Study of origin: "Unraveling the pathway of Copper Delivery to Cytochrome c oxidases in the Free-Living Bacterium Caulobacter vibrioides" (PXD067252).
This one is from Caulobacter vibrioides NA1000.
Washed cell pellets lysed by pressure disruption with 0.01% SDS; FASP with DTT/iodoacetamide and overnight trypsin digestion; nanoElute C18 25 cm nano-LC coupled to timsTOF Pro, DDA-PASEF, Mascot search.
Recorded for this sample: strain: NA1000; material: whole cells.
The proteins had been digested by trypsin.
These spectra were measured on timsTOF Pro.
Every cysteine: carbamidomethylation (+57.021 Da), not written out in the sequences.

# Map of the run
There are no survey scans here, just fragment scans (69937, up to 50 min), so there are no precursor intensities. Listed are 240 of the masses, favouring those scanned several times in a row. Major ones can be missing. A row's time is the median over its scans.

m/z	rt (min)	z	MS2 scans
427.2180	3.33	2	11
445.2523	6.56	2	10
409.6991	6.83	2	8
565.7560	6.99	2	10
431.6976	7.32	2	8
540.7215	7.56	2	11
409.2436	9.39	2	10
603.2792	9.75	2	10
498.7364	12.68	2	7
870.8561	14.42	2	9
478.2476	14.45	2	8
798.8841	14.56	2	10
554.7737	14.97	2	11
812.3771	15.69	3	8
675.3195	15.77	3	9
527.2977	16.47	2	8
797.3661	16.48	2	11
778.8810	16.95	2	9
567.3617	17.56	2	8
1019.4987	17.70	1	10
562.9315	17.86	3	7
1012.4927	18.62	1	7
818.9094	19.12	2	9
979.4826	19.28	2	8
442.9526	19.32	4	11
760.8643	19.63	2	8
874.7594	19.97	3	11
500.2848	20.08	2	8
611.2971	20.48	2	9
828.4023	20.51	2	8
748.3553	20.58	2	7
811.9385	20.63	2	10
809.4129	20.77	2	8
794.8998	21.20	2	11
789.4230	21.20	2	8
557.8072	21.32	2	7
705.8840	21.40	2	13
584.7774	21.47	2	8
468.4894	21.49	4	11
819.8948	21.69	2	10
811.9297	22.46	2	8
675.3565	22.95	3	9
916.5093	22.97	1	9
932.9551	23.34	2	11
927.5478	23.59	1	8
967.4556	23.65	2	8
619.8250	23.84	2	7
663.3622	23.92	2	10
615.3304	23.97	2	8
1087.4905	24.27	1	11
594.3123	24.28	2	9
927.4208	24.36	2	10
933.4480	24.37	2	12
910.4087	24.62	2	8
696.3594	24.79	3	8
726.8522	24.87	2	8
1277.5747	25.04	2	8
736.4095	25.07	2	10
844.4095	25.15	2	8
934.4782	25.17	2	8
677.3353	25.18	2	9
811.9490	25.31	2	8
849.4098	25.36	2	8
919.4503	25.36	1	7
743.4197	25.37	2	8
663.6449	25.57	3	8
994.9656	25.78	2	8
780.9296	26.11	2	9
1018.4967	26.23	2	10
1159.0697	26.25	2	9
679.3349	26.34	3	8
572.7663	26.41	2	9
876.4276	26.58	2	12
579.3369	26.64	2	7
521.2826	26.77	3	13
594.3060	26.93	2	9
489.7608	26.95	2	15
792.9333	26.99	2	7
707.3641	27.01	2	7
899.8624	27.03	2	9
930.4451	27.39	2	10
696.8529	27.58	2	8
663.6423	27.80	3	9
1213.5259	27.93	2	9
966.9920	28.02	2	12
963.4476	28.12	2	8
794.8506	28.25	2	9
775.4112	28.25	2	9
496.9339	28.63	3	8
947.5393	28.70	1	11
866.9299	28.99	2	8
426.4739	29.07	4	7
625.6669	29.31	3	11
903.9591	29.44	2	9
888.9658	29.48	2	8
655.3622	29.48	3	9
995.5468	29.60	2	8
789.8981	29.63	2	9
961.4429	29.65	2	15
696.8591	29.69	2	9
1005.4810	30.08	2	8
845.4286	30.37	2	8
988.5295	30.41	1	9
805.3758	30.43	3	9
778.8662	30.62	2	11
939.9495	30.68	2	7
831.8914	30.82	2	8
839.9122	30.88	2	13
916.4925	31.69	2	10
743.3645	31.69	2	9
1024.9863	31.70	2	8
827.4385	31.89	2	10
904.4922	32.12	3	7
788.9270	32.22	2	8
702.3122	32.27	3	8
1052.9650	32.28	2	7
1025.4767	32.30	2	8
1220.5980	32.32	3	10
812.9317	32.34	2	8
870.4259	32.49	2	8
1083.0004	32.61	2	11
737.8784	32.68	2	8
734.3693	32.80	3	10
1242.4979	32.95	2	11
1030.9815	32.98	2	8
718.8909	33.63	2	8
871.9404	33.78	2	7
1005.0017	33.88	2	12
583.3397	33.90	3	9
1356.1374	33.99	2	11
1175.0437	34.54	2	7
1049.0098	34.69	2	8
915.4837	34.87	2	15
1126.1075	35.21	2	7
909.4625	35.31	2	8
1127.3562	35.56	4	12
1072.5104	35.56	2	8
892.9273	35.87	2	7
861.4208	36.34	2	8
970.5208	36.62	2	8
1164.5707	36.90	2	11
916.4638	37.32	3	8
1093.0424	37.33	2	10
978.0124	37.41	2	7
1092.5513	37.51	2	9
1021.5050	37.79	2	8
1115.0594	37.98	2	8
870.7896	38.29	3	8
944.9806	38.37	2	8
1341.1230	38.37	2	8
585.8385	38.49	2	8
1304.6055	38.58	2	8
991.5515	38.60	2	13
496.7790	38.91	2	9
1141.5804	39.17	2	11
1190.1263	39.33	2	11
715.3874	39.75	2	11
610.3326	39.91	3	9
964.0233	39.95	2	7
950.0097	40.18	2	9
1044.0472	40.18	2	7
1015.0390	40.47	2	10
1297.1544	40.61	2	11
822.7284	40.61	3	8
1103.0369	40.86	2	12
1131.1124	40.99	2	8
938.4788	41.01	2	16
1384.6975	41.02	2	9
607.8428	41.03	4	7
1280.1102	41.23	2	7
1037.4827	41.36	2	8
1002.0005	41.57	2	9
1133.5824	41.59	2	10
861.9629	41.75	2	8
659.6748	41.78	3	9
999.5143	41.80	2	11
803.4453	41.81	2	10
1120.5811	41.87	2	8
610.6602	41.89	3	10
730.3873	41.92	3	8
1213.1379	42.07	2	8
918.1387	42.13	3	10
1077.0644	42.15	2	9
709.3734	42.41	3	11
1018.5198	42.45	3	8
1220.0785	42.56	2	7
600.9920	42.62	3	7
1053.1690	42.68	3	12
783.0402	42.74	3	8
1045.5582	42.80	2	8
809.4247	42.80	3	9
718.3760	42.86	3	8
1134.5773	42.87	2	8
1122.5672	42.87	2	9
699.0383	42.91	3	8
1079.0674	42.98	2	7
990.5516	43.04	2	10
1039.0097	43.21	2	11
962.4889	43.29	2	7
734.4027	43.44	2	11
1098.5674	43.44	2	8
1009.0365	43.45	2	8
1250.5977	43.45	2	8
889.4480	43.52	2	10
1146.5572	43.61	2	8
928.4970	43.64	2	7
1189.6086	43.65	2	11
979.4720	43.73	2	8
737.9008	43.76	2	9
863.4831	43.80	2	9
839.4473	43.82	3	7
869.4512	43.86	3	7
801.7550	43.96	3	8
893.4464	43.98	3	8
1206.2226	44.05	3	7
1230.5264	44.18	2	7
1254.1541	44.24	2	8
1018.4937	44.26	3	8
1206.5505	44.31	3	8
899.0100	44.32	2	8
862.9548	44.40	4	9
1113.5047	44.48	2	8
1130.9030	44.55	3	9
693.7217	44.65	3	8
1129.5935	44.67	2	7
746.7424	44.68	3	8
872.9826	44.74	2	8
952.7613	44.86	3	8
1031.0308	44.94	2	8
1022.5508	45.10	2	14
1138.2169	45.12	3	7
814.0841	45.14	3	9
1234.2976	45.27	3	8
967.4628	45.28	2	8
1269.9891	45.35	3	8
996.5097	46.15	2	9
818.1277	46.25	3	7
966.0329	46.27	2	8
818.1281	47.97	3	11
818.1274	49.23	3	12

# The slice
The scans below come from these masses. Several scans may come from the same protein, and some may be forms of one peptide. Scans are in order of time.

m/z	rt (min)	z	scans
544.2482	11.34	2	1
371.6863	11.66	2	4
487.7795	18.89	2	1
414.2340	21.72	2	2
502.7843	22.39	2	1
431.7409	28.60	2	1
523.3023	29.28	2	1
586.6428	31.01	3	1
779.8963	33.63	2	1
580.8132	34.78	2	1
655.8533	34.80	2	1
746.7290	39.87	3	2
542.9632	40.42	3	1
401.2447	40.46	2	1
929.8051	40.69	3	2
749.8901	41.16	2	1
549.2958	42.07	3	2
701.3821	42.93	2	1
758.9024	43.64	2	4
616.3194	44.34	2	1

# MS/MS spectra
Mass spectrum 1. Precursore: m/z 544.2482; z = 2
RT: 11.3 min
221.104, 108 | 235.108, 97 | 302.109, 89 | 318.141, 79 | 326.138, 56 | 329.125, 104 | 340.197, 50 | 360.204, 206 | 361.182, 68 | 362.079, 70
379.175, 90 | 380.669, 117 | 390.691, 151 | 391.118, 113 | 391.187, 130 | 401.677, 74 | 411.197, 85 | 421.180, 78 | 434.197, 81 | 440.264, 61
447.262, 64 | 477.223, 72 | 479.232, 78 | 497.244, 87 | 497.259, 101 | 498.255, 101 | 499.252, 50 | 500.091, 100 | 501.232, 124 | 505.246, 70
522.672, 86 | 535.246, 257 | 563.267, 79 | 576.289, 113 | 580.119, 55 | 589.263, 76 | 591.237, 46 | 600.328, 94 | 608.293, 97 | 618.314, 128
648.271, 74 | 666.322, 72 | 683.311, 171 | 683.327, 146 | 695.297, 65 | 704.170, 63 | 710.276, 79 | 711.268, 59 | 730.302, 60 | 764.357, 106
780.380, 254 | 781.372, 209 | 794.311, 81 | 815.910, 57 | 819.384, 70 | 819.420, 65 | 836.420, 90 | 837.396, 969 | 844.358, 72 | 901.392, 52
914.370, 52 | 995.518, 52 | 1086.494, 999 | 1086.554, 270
Peak assignments:
360.204	y3
497.259	y4
683.327	y6
780.380	y7
390.691	y7++
837.396	y8
591.237	b6
710.276	b7-H2O
711.268	b7-NH3
535.246	p-H2O++
Rank 1: SYGPGQ(deam)HGQR [very likely]
From: Small ribosomal subunit protein uS4 (rpsD, B8H053)

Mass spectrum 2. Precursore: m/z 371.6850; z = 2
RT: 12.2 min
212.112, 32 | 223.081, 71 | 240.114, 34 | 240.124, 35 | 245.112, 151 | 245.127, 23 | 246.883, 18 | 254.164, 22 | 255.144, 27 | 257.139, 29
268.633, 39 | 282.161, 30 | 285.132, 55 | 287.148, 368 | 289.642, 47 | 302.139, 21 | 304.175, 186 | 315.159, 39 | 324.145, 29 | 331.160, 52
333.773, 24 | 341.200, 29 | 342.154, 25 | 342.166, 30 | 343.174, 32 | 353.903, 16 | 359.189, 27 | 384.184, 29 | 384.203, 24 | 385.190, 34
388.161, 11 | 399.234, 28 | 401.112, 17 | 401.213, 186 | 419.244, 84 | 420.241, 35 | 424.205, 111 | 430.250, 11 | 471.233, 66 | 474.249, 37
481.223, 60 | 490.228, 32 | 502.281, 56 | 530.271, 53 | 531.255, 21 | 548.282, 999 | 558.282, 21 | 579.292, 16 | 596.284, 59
Peak assignments: no ion series assigned
Rank 1: unassigned

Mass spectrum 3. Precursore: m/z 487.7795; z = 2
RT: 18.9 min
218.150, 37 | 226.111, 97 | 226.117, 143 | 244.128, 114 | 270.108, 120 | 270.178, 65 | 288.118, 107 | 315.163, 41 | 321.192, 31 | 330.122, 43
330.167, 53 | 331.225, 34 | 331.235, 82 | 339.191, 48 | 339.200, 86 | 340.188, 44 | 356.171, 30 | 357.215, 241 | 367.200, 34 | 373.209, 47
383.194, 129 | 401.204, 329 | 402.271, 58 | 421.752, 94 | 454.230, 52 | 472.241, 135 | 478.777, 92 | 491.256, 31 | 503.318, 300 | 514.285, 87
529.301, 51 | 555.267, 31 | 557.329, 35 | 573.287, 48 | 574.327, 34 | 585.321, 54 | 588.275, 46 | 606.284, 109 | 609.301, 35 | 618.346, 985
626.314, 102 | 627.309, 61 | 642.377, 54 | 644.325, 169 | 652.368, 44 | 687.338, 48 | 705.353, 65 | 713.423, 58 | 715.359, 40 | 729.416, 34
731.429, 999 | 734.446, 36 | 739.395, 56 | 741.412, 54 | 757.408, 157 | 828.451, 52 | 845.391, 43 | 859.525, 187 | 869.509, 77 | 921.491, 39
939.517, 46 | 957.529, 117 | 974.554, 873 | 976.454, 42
Peak assignments:
218.150	y2
331.235	y3
402.271	y4
503.318	y5
618.346	y6
731.429	y7
859.525	y8
244.128	b2
357.215	b3
472.241	b4
573.287	b5
644.325	b6
757.408	b7
828.451	b8
713.423	y7-H2O
421.752	y8-NH3++
226.117	b2-H2O
339.200	b3-H2O
340.188	b3-NH3
454.230	b4-H2O
626.314	b6-H2O
739.395	b7-H2O
729.416	a7
478.777	p-H2O++
974.554	p
270.108	int DTA-H2O
288.118	int DTA
330.167	int IDT
401.204	int IDTA
Rank 1: DKIDTAIAK [near certain]
From: 3-amino-5-hydroxybenzoic acid synthase family (CCNA_03726, A0A0H3CCY7)

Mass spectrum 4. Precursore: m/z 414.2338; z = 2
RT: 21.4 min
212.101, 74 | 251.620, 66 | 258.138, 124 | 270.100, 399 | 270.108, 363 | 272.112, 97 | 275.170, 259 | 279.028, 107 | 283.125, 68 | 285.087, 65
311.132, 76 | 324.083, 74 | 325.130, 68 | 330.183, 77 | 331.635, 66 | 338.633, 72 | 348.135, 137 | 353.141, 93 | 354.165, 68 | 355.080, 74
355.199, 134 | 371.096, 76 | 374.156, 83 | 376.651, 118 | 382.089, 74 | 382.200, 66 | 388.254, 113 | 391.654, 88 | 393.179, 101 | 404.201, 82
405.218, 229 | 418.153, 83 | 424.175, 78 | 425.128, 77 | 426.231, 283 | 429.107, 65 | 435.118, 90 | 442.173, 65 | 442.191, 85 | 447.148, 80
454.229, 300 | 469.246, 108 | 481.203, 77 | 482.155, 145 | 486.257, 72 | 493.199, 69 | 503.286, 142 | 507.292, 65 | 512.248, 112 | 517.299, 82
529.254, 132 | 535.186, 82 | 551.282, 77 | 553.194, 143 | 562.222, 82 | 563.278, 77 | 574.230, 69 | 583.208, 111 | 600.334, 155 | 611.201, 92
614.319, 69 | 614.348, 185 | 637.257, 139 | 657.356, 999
Peak assignments:
275.170	y3
388.254	y4
503.286	y5
600.334	y6
657.356	y7
486.257	y5-NH3
270.108	int GPD
454.229	int PDLAG
Rank 1: AVGPDLAGK [near certain]
From: 3-amino-5-hydroxybenzoic acid synthase family (CCNA_03726, A0A0H3CCY7)

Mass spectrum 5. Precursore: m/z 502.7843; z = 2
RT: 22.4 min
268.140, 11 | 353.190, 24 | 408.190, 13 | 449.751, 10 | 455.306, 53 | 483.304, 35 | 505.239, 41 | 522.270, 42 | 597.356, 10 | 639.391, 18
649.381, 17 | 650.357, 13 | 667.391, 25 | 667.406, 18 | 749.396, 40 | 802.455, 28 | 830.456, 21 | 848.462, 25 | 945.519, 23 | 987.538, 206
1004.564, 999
Peak assignments:
522.270	y4
749.396	y6
848.462	y7
483.304	b4
667.391	b6
830.456	b7
408.190	y3-NH3
505.239	y4-NH3
353.190	b3-NH3
649.381	b6-H2O
650.357	b6-NH3
639.391	a6
802.455	a7
1004.564	p
Rank 1: RVNIPSYR [near certain]
From: Small ribosomal subunit protein uS4 (rpsD, B8H053)

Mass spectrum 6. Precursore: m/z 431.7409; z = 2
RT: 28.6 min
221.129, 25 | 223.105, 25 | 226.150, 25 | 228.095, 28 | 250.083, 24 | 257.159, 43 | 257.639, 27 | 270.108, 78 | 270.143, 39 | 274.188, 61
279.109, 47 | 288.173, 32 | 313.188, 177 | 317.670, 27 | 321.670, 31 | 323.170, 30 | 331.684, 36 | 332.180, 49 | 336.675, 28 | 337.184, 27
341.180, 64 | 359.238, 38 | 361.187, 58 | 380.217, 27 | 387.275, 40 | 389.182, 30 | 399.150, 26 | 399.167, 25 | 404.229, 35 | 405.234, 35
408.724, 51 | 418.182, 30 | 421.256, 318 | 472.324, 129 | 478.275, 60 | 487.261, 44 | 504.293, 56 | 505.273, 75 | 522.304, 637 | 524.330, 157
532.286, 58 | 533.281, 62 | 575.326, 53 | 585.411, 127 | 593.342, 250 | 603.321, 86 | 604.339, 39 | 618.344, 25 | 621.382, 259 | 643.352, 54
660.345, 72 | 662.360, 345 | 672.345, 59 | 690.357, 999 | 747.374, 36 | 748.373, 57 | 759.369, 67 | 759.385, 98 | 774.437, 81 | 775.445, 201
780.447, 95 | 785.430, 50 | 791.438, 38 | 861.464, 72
Peak assignments:
274.188	y2
421.256	y3
522.304	y4
593.342	y5
662.360	y6
331.684	y6++
775.445	y7
270.143	b3
341.180	b4
257.159	y2-NH3
404.229	y3-NH3
504.293	y4-H2O
505.273	y4-NH3
575.326	y5-H2O
288.173	y5-H2O++
323.170	b4-H2O
313.188	a4
389.182	int S(-h2o)ATF
Rank 1: SLS(-h2o)ATFVR [very likely]
From: Small ribosomal subunit protein uS4 (rpsD, B8H053)

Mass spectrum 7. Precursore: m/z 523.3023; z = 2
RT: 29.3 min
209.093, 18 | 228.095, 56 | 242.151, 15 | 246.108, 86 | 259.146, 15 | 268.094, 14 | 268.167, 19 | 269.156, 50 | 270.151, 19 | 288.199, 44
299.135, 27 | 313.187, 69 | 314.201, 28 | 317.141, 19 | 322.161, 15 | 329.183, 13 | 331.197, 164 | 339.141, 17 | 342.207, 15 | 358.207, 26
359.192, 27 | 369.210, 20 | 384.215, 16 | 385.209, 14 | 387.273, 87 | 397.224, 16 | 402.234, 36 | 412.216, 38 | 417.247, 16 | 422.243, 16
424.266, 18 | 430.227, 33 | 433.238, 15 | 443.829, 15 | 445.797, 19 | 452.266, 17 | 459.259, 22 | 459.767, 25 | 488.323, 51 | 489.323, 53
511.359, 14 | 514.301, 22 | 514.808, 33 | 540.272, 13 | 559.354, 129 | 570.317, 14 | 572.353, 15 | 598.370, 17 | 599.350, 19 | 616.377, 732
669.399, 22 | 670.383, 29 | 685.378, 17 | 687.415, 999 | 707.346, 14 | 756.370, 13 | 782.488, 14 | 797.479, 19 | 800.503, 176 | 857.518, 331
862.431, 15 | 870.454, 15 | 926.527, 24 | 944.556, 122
Peak assignments:
288.199	y2
387.273	y3
488.323	y4
559.354	y5
616.377	y6
687.415	y7
800.503	y8
857.518	y9
944.556	y10
246.108	b3
359.192	b4
430.227	b5
598.370	y6-H2O
599.350	y6-NH3
669.399	y7-H2O
670.383	y7-NH3
782.488	y8-H2O
926.527	y10-H2O
228.095	b3-H2O
412.216	b5-H2O
540.272	b7-H2O
331.197	a4
402.234	a5
514.301	p-H2O++
242.151	int GLA
313.187	int LAGA
329.183	int SGLA
Rank 1: TSGLAGATVLR [near certain]
From: PII-like signaling protein (CCNA_02810, A0A0H3CD59)

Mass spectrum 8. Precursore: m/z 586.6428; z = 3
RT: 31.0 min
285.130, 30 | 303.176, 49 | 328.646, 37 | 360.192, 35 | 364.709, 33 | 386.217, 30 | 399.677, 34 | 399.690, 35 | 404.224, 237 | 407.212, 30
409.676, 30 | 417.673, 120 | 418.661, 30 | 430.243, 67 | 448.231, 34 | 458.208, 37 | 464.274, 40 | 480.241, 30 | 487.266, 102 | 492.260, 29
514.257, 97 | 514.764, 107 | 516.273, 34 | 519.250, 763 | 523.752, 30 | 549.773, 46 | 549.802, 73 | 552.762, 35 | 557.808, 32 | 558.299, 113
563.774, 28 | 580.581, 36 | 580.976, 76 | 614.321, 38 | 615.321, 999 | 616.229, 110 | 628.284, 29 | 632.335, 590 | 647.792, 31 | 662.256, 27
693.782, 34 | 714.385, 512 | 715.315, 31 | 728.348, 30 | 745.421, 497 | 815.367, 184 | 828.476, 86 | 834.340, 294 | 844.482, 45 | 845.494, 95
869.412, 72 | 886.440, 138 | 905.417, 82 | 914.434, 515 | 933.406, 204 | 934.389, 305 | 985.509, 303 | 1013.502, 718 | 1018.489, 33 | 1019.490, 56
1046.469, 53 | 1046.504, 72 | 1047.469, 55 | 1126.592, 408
Peak assignments:
303.176	y3
404.224	y4
519.250	y5
632.335	y6
745.421	y7
844.482	y8
815.367	b7
914.434	b8
1013.502	b9
1126.592	b10
386.217	y4-H2O
614.321	y6-H2O
399.677	b7-NH3++
886.440	a8
985.509	a9
Rank 1: AKAEHYDVVLIDTAGR [very likely]
From: Signal recognition particle receptor FtsY (ftsY, A0A0H3CEE0)
Probably mixed in: ERDGFNDVIVGAGPSAR, 3+, precursor 587.29. Ions: y4 430.243, y6 558.299, y7 615.321, y8 714.385, b7 834.340, b8 933.406

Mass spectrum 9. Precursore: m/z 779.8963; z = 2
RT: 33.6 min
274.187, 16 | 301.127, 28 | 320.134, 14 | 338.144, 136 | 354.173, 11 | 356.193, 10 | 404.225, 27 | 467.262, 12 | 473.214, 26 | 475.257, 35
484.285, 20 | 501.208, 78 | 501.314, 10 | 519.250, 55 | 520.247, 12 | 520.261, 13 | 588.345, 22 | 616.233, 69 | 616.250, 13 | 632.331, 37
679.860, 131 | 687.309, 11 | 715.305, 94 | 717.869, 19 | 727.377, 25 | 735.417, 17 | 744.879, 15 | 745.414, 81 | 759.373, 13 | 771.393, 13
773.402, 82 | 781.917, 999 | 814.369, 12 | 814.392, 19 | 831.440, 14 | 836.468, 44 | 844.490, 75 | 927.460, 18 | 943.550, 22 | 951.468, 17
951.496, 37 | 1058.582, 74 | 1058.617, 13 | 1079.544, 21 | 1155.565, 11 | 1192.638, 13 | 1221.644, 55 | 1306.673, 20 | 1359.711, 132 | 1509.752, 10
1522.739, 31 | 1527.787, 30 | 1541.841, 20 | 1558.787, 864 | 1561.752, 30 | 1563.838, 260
Relative to scan 8, this peptide measures about 199.13 Da lighter. Shared peaks include that scan's y4, y5, y6, y7 and y8. Shifted by that mass: scan 8's b7 to 616.233 (b5 here), b8 to 715.305 (b6 here), b9 to 814.369 (b7 here), b10 to 927.460 (b8 here).
Peak assignments:
404.225	y4
519.250	y5
632.331	y6
745.414	y7
844.490	y8
943.550	y9
1058.582	y10
1221.644	y11
679.860	y12++
338.144	b3
501.208	b4
616.233	b5
715.305	b6
814.369	b7
927.460	b8
1155.565	b10
320.134	b3-H2O
473.214	a4
687.309	a6
1558.787	p
Rank 1: AEHYDVVLIDTAGR [near certain]
From: Signal recognition particle receptor FtsY (ftsY, A0A0H3CEE0)

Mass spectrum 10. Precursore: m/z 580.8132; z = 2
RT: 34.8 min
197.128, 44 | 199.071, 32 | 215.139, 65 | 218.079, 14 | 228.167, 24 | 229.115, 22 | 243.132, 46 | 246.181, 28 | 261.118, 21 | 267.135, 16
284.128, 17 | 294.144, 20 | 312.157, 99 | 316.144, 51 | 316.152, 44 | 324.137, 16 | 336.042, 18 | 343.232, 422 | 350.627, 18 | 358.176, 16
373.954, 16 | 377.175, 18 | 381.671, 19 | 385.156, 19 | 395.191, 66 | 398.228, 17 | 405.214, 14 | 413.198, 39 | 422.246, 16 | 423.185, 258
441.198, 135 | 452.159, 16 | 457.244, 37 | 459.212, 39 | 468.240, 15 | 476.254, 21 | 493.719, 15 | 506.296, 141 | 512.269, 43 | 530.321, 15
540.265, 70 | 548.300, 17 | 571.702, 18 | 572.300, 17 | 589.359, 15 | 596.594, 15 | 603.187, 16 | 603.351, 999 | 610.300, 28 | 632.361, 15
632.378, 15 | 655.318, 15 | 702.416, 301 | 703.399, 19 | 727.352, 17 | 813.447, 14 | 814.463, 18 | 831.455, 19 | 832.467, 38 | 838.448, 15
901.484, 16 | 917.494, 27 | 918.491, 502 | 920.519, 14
Peak assignments:
246.181	y2
343.232	y3
506.296	y4
603.351	y5
702.416	y6
831.455	y7
918.491	y8
243.132	b2
459.212	b4
655.318	b6
813.447	y7-H2O
312.157	b3-H2O
441.198	b4-H2O
540.265	b5-H2O
215.139	a2
572.300	p-NH3++
197.128	int VP
358.176	int PYP
457.244	int VPYP
Rank 1: ELSEVPYPVK [near certain]
From: Small ribosomal subunit protein uS4 (rpsD, B8H053)

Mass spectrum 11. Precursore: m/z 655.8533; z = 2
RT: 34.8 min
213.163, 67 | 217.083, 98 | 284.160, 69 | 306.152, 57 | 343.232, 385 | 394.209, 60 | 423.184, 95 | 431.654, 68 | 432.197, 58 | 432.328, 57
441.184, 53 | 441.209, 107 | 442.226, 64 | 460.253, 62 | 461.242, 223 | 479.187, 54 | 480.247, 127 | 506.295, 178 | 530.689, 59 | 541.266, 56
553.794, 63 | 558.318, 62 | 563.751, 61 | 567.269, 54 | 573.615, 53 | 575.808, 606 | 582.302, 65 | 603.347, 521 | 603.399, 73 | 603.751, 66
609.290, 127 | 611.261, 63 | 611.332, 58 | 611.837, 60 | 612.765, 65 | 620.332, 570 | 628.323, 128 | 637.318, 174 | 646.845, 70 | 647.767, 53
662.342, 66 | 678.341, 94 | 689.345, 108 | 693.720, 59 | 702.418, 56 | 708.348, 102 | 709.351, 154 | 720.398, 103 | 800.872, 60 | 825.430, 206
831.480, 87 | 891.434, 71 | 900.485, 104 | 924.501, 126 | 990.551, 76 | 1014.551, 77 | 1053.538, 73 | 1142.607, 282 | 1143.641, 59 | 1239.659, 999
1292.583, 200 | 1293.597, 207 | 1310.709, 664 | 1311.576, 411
Peak assignments:
343.232	y3
506.295	y4
603.347	y5
702.418	y6
900.485	y8
1142.607	y10
1239.659	y11
620.332	y11++
480.247	b5
609.290	b6
708.348	b7
442.226	y8-NH3++
611.332	y11-H2O++
646.845	p-H2O++
637.318	int PELS(-h2o)EV
611.837	y11-H2O++ iso1
Rank 1: APELS(-h2o)EVPYPVK [long shot]; alternatively APELSE(-h2o)VPYPVK [long shot]; alternatively APE(-h2o)LSEVPYPVK [long shot]
From: Small ribosomal subunit protein uS4 (rpsD, B8H053)

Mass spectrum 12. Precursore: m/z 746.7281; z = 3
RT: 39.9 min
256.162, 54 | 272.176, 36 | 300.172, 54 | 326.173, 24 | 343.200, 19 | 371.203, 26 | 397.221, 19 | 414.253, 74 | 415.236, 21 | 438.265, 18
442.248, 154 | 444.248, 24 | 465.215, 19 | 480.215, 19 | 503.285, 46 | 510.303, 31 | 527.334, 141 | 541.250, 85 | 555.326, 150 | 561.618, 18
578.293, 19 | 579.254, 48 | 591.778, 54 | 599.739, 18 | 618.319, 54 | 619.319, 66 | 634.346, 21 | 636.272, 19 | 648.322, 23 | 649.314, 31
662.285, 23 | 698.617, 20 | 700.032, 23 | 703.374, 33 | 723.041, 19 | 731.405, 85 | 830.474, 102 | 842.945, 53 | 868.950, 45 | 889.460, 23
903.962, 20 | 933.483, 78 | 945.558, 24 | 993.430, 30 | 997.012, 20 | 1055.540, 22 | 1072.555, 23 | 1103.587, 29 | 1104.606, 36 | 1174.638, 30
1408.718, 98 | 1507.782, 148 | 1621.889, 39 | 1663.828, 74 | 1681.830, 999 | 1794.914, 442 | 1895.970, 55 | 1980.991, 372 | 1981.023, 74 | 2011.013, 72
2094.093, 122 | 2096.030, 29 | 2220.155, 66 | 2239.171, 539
Peak assignments:
503.285	y5
618.319	y6
731.405	y7
830.474	y8
1895.970	y17
2011.013	y18
1055.540	y19++
343.200	b3
541.250	b9++
591.778	b10++
648.322	b11++
1408.718	b12
1507.782	b13
903.962	b16++
414.253	y4-H2O
415.236	y4-NH3
997.012	y18-H2O++
326.173	b3-NH3
Rank 1: KVDPDYPHETLLVLDATVGR [near certain]
From: Signal recognition particle receptor FtsY (ftsY, A0A0H3CEE0)
Probably mixed in: AALWLPGTDHAGIATQMVVER, 3+, precursor 746.06. Ions: b4 442.248, b5 555.326, y8 933.483, y10 1103.587, y16 1681.830, y17 1794.914, y18 1980.991, y19 2094.093

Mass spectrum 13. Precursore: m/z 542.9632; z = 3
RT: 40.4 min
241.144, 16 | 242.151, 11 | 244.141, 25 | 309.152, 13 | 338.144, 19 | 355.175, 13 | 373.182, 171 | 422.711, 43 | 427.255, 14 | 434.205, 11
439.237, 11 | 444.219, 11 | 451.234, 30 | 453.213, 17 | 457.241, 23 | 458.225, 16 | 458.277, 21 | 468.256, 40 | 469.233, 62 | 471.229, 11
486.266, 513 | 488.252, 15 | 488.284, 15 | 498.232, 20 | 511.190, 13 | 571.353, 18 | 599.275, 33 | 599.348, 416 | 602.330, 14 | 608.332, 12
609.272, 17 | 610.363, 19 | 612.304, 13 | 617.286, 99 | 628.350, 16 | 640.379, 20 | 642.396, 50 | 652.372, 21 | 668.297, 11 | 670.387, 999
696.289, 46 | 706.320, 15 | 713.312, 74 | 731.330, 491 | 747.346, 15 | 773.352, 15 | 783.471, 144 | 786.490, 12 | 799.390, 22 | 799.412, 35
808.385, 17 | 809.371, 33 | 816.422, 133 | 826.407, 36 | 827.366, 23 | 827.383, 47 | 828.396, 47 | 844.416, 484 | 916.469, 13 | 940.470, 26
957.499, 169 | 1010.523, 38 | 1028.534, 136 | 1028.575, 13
Peak assignments:
244.141	y2
373.182	y3
486.266	y4
599.348	y5
670.387	y6
783.471	y7
617.286	b6
731.330	b7
844.416	b8
422.711	b8++
957.499	b9
1028.534	b10
355.175	y3-H2O
468.256	y4-H2O
652.372	y6-H2O
599.275	b6-H2O
826.407	b8-H2O
827.383	b8-NH3
940.470	b9-NH3
1010.523	b10-H2O
816.422	a8
427.255	int ALLE
Rank 1: KGNTSENLIALLES(-h2o)R [likely]; alternatively KGNTSENLIALLE(-h2o)SR [long shot]
From: Small ribosomal subunit protein uS4 (rpsD, B8H053)

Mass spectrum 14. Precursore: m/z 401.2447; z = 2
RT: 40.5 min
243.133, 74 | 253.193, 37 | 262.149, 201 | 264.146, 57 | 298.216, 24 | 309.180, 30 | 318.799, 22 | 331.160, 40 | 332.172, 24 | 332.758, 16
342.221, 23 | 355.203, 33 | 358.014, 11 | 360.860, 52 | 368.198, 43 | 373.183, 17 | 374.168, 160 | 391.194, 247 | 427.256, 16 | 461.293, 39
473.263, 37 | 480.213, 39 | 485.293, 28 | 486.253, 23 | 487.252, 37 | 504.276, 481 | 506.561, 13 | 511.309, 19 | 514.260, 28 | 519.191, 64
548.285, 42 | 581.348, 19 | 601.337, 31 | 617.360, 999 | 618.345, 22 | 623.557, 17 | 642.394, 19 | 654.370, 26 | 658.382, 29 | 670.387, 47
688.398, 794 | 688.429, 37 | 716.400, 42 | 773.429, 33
Peak assignments:
262.149	y2
391.194	y3
504.276	y4
617.360	y5
309.180	y5++
688.398	y6
298.216	b3
373.183	y3-H2O
374.168	y3-NH3
487.252	y4-NH3
670.387	y6-H2O
243.133	int LE
427.256	int ALLE
Rank 1: IALLESR [near certain]
From: Small ribosomal subunit protein uS4 (rpsD, B8H053)

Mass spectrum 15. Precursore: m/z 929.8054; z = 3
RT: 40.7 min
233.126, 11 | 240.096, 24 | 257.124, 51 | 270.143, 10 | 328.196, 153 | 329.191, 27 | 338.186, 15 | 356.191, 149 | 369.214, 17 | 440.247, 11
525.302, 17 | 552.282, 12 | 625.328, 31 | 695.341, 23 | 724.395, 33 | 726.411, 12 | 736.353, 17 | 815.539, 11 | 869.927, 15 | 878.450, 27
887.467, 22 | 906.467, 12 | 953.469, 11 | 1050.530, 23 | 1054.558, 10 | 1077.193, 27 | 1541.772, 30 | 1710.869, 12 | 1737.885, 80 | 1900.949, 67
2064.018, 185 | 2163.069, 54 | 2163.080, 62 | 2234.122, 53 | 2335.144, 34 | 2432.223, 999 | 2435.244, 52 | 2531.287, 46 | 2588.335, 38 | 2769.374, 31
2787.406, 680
Peak assignments:
878.450	y7
1541.772	y13
1737.885	y15
1900.949	y16
2064.018	y17
2163.080	y18
2234.122	y19
2335.144	y20
2432.223	y21
2531.287	y22
2588.335	y23
257.124	b3
356.191	b4
625.328	b7
724.395	b8
887.467	b9
1050.530	b10
1710.869	b16
240.096	b3-NH3
338.186	b4-H2O
328.196	a4
2787.406	p
270.143	int PTA
369.214	int VPTA
695.341	int PTAVYY
Rank 1: AQGVPTAVYYPVPMHVQAPYAQFPR [near certain]
From: 3-amino-5-hydroxybenzoic acid synthase family (CCNA_03726, A0A0H3CCY7)

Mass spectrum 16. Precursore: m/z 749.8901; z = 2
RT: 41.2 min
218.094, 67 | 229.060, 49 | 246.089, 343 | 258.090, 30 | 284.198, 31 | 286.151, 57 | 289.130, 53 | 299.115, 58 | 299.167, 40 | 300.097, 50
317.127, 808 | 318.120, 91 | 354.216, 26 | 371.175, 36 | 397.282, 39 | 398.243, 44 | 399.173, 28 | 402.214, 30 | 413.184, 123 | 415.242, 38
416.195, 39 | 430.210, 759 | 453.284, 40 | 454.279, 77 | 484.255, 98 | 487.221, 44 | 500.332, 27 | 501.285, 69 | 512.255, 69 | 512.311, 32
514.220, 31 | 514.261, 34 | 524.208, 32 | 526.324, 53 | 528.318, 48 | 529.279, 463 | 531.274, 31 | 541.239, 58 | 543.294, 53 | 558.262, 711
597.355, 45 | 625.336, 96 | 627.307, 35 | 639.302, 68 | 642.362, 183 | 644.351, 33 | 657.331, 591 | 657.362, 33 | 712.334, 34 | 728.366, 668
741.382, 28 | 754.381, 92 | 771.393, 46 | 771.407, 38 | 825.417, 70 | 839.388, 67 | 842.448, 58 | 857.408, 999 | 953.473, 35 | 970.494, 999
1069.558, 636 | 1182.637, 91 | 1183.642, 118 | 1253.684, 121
Peak assignments:
286.151	y2
487.221	y4
558.262	y5
657.331	y6
728.366	y7
857.408	y8
970.494	y9
1069.558	y10
1182.637	y11
1253.684	y12
246.089	b2
317.127	b3
430.210	b4
529.279	b5
642.362	b6
771.407	b7
842.448	b8
541.239	y5-NH3
839.388	y8-H2O
953.473	y9-NH3
229.060	b2-NH3
299.115	b3-H2O
300.097	b3-NH3
413.184	b4-NH3
512.255	b5-NH3
625.336	b6-NH3
754.381	b7-NH3
825.417	b8-NH3
218.094	a2
289.130	a3
402.214	a4
501.285	a5
741.382	p-NH3++
284.198	int ALV
397.282	int ALVL
1183.642	y11 iso1
Rank 1: NMALVLEAVASNE(-h2o)R [toss-up]; alternatively NMALVLEAVAS(-h2o)NER [long shot]
From: Small ribosomal subunit protein uS4 (rpsD, B8H053)

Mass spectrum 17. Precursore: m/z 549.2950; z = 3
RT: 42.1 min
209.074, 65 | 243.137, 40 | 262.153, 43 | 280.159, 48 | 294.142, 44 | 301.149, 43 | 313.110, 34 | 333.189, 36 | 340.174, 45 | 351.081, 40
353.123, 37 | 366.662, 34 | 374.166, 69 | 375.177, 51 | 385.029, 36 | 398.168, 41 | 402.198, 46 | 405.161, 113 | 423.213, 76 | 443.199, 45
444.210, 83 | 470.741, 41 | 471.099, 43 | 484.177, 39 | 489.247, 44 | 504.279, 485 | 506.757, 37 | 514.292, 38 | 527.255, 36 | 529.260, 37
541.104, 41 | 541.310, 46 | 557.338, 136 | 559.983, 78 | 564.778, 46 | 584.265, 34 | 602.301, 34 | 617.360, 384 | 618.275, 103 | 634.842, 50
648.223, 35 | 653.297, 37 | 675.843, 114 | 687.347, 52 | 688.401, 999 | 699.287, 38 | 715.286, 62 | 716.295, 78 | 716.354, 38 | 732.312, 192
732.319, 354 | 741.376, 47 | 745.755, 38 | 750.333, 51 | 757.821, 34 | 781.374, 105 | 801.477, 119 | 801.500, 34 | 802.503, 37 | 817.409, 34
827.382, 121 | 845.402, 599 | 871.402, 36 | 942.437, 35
Compared with scan 14, this peptide measures about 844.39 Da heavier. Recurring here: scan 14's y2, y4, y5 and y6.
Peak assignments:
262.153	y2
504.279	y4
617.360	y5
688.401	y6
801.477	y7
301.149	b3
402.198	b4
618.275	b6
732.319	b7
366.662	b7++
845.402	b8
374.166	y3-NH3
715.286	b7-NH3
470.741	b9-H2O++
506.757	b10-NH3++
817.409	a8
444.210	int SENL
Rank 1: KGN(deam)TSENLIALLESR [very likely]
From: Small ribosomal subunit protein uS4 (rpsD, B8H053)

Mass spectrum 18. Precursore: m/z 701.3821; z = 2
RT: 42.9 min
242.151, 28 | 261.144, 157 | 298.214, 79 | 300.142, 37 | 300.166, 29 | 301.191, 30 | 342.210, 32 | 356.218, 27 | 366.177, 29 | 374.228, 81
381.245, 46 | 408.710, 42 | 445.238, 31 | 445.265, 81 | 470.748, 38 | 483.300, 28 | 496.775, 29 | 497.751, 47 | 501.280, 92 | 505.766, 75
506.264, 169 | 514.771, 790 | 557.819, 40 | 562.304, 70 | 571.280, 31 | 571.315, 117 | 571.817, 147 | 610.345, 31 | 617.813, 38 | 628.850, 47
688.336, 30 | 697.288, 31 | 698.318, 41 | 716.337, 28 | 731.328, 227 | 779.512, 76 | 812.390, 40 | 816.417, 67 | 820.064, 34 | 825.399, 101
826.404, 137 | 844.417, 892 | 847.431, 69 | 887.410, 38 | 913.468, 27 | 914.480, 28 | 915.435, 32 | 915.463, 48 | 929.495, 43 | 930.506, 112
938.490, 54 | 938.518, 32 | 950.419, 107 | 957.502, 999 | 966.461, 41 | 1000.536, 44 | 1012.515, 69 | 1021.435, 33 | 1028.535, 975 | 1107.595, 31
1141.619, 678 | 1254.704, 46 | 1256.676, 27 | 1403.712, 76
Peak assignments:
261.144	y2
374.228	y3
445.265	y4
300.166	b3
731.328	b7
844.417	b8
957.502	b9
1028.535	b10
514.771	b10++
1141.619	b11
571.315	b11++
1254.704	b12
356.218	y3-H2O
300.142	b6-H2O++
826.404	b8-H2O
505.766	b10-H2O++
562.304	b11-H2O++
816.417	a8
1000.536	a10
298.214	int LIA
571.817	b11++ iso1
Rank 1: KGNTSENLIALLE [near certain]
From: Small ribosomal subunit protein uS4 (rpsD, B8H053)

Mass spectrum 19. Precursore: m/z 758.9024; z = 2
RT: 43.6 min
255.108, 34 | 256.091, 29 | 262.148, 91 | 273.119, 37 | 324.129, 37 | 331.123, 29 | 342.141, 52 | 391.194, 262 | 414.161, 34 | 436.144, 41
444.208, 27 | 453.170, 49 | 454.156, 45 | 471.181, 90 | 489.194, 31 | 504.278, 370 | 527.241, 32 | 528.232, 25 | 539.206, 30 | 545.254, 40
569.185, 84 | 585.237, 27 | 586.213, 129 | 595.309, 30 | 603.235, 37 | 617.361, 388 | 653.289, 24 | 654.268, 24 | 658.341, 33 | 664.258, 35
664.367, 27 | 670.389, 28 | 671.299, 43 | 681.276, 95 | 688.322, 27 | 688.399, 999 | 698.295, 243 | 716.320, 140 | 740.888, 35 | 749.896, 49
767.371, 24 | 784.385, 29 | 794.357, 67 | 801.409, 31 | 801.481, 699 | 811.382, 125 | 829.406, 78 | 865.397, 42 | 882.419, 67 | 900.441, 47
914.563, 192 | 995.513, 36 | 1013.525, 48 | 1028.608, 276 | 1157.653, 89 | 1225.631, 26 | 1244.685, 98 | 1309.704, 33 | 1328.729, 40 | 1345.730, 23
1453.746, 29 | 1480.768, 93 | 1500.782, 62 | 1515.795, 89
Relative to scan 14, this peptide measures about 715.32 Da heavier. Shared peaks include that scan's y2, y3, y4, y5 and y6. Shifted by that mass: that scan's b3 to 1013.525 (b10 here).
Peak assignments:
262.148	y2
391.194	y3
504.278	y4
617.361	y5
688.399	y6
801.481	y7
914.563	y8
1028.608	y9
1157.653	y10
1244.685	y11
1345.730	y12
273.119	b3
489.194	b5
603.235	b6
716.320	b7
829.406	b8
900.441	b9
1013.525	b10
670.389	y6-H2O
664.367	y12-H2O++
255.108	b3-H2O
256.091	b3-NH3
342.141	b4-H2O
471.181	b5-H2O
586.213	b6-NH3
995.513	b10-H2O
688.322	a7
801.409	a8
749.896	p-H2O++
331.123	int SEN
444.208	int SENL
Rank 1: GNTSENLIALLESR [near certain]
From: Small ribosomal subunit protein uS4 (rpsD, B8H053)

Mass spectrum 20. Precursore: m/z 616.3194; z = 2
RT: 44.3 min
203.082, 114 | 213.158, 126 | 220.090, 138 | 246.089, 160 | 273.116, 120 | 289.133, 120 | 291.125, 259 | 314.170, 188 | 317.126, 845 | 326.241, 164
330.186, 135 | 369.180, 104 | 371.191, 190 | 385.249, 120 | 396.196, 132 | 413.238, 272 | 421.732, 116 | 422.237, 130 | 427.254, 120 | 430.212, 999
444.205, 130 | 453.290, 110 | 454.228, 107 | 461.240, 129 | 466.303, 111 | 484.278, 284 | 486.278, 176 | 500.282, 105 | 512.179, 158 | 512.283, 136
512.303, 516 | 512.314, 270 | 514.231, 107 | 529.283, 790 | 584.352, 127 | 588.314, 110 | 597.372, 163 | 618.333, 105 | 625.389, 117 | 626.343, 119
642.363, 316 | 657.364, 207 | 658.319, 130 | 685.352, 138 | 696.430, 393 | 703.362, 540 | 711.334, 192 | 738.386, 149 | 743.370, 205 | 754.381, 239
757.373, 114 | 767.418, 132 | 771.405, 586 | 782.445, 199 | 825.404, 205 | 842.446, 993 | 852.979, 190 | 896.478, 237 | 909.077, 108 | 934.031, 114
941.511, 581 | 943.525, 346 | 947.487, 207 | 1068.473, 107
Peak assignments:
220.090	y2
291.125	y3
461.240	y5
703.362	y7
246.089	b2
317.126	b3
430.212	b4
529.283	b5
642.363	b6
771.405	b7
842.446	b8
941.511	b9
273.116	y3-H2O
444.205	y5-NH3
685.352	y7-H2O
754.381	b7-NH3
825.404	b8-NH3
289.133	a3
213.158	int LV
314.170	int LEA
326.241	int LVL
371.191	int EAVA
413.238	int VLEA
Rank 1: NMALVLEAVASN [near certain]
From: Small ribosomal subunit protein uS4 (rpsD, B8H053)

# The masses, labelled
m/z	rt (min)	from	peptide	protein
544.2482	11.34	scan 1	SYGPGQ(deam)HGQR	rpsD
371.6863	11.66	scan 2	unknown	-
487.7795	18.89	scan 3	DKIDTAIAK	3-amino-5-hydroxybenzoic acid synthase family (A0A0H3CCY7)
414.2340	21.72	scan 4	AVGPDLAGK	3-amino-5-hydroxybenzoic acid synthase family (A0A0H3CCY7)
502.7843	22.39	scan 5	RVNIPSYR	rpsD
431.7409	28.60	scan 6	SLS(-h2o)ATFVR	rpsD
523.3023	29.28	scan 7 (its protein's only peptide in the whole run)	TSGLAGATVLR	PII-like signaling protein (A0A0H3CD59) (rests on one peptide)
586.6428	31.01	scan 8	AKAEHYDVVLIDTAGR	ftsY
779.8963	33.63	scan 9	AEHYDVVLIDTAGR	ftsY
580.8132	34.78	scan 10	ELSEVPYPVK	rpsD
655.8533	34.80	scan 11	APELS(-h2o)EVPYPVK (site uncertain)	rpsD
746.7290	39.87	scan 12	KVDPDYPHETLLVLDATVGR	ftsY
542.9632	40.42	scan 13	KGNTSENLIALLES(-h2o)R (site uncertain)	rpsD
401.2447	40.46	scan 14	IALLESR	rpsD
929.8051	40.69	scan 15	AQGVPTAVYYPVPMHVQAPYAQFPR	3-amino-5-hydroxybenzoic acid synthase family (A0A0H3CCY7)
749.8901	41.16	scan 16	NMALVLEAVASNE(-h2o)R (site uncertain)	rpsD
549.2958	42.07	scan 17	KGN(deam)TSENLIALLESR	rpsD
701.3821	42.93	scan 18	KGNTSENLIALLE	rpsD
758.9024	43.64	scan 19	GNTSENLIALLESR	rpsD
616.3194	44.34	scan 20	NMALVLEAVASN	rpsD

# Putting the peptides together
- Scans 1, 5, 6, 10, 11, 13, 14, 16, 17, 18, 19 and 20: 11 peptides of Small ribosomal subunit protein uS4 (rpsD, B8H053). These scans cover residues 31-40, 81-95, 127-134, 149-162 and 174-193 of its 205 residues.
- Scans 3, 4 and 15: 3 peptides of 3-amino-5-hydroxybenzoic acid synthase family (CCNA_03726, A0A0H3CCY7). These scans cover residues 17-25, 224-232 and 321-345 of its 386 residues.
- Scans 8, 9 and 12: 3 peptides of Signal recognition particle receptor FtsY (ftsY, A0A0H3CEE0). These scans cover residues 187-202 and 222-241 of its 313 residues.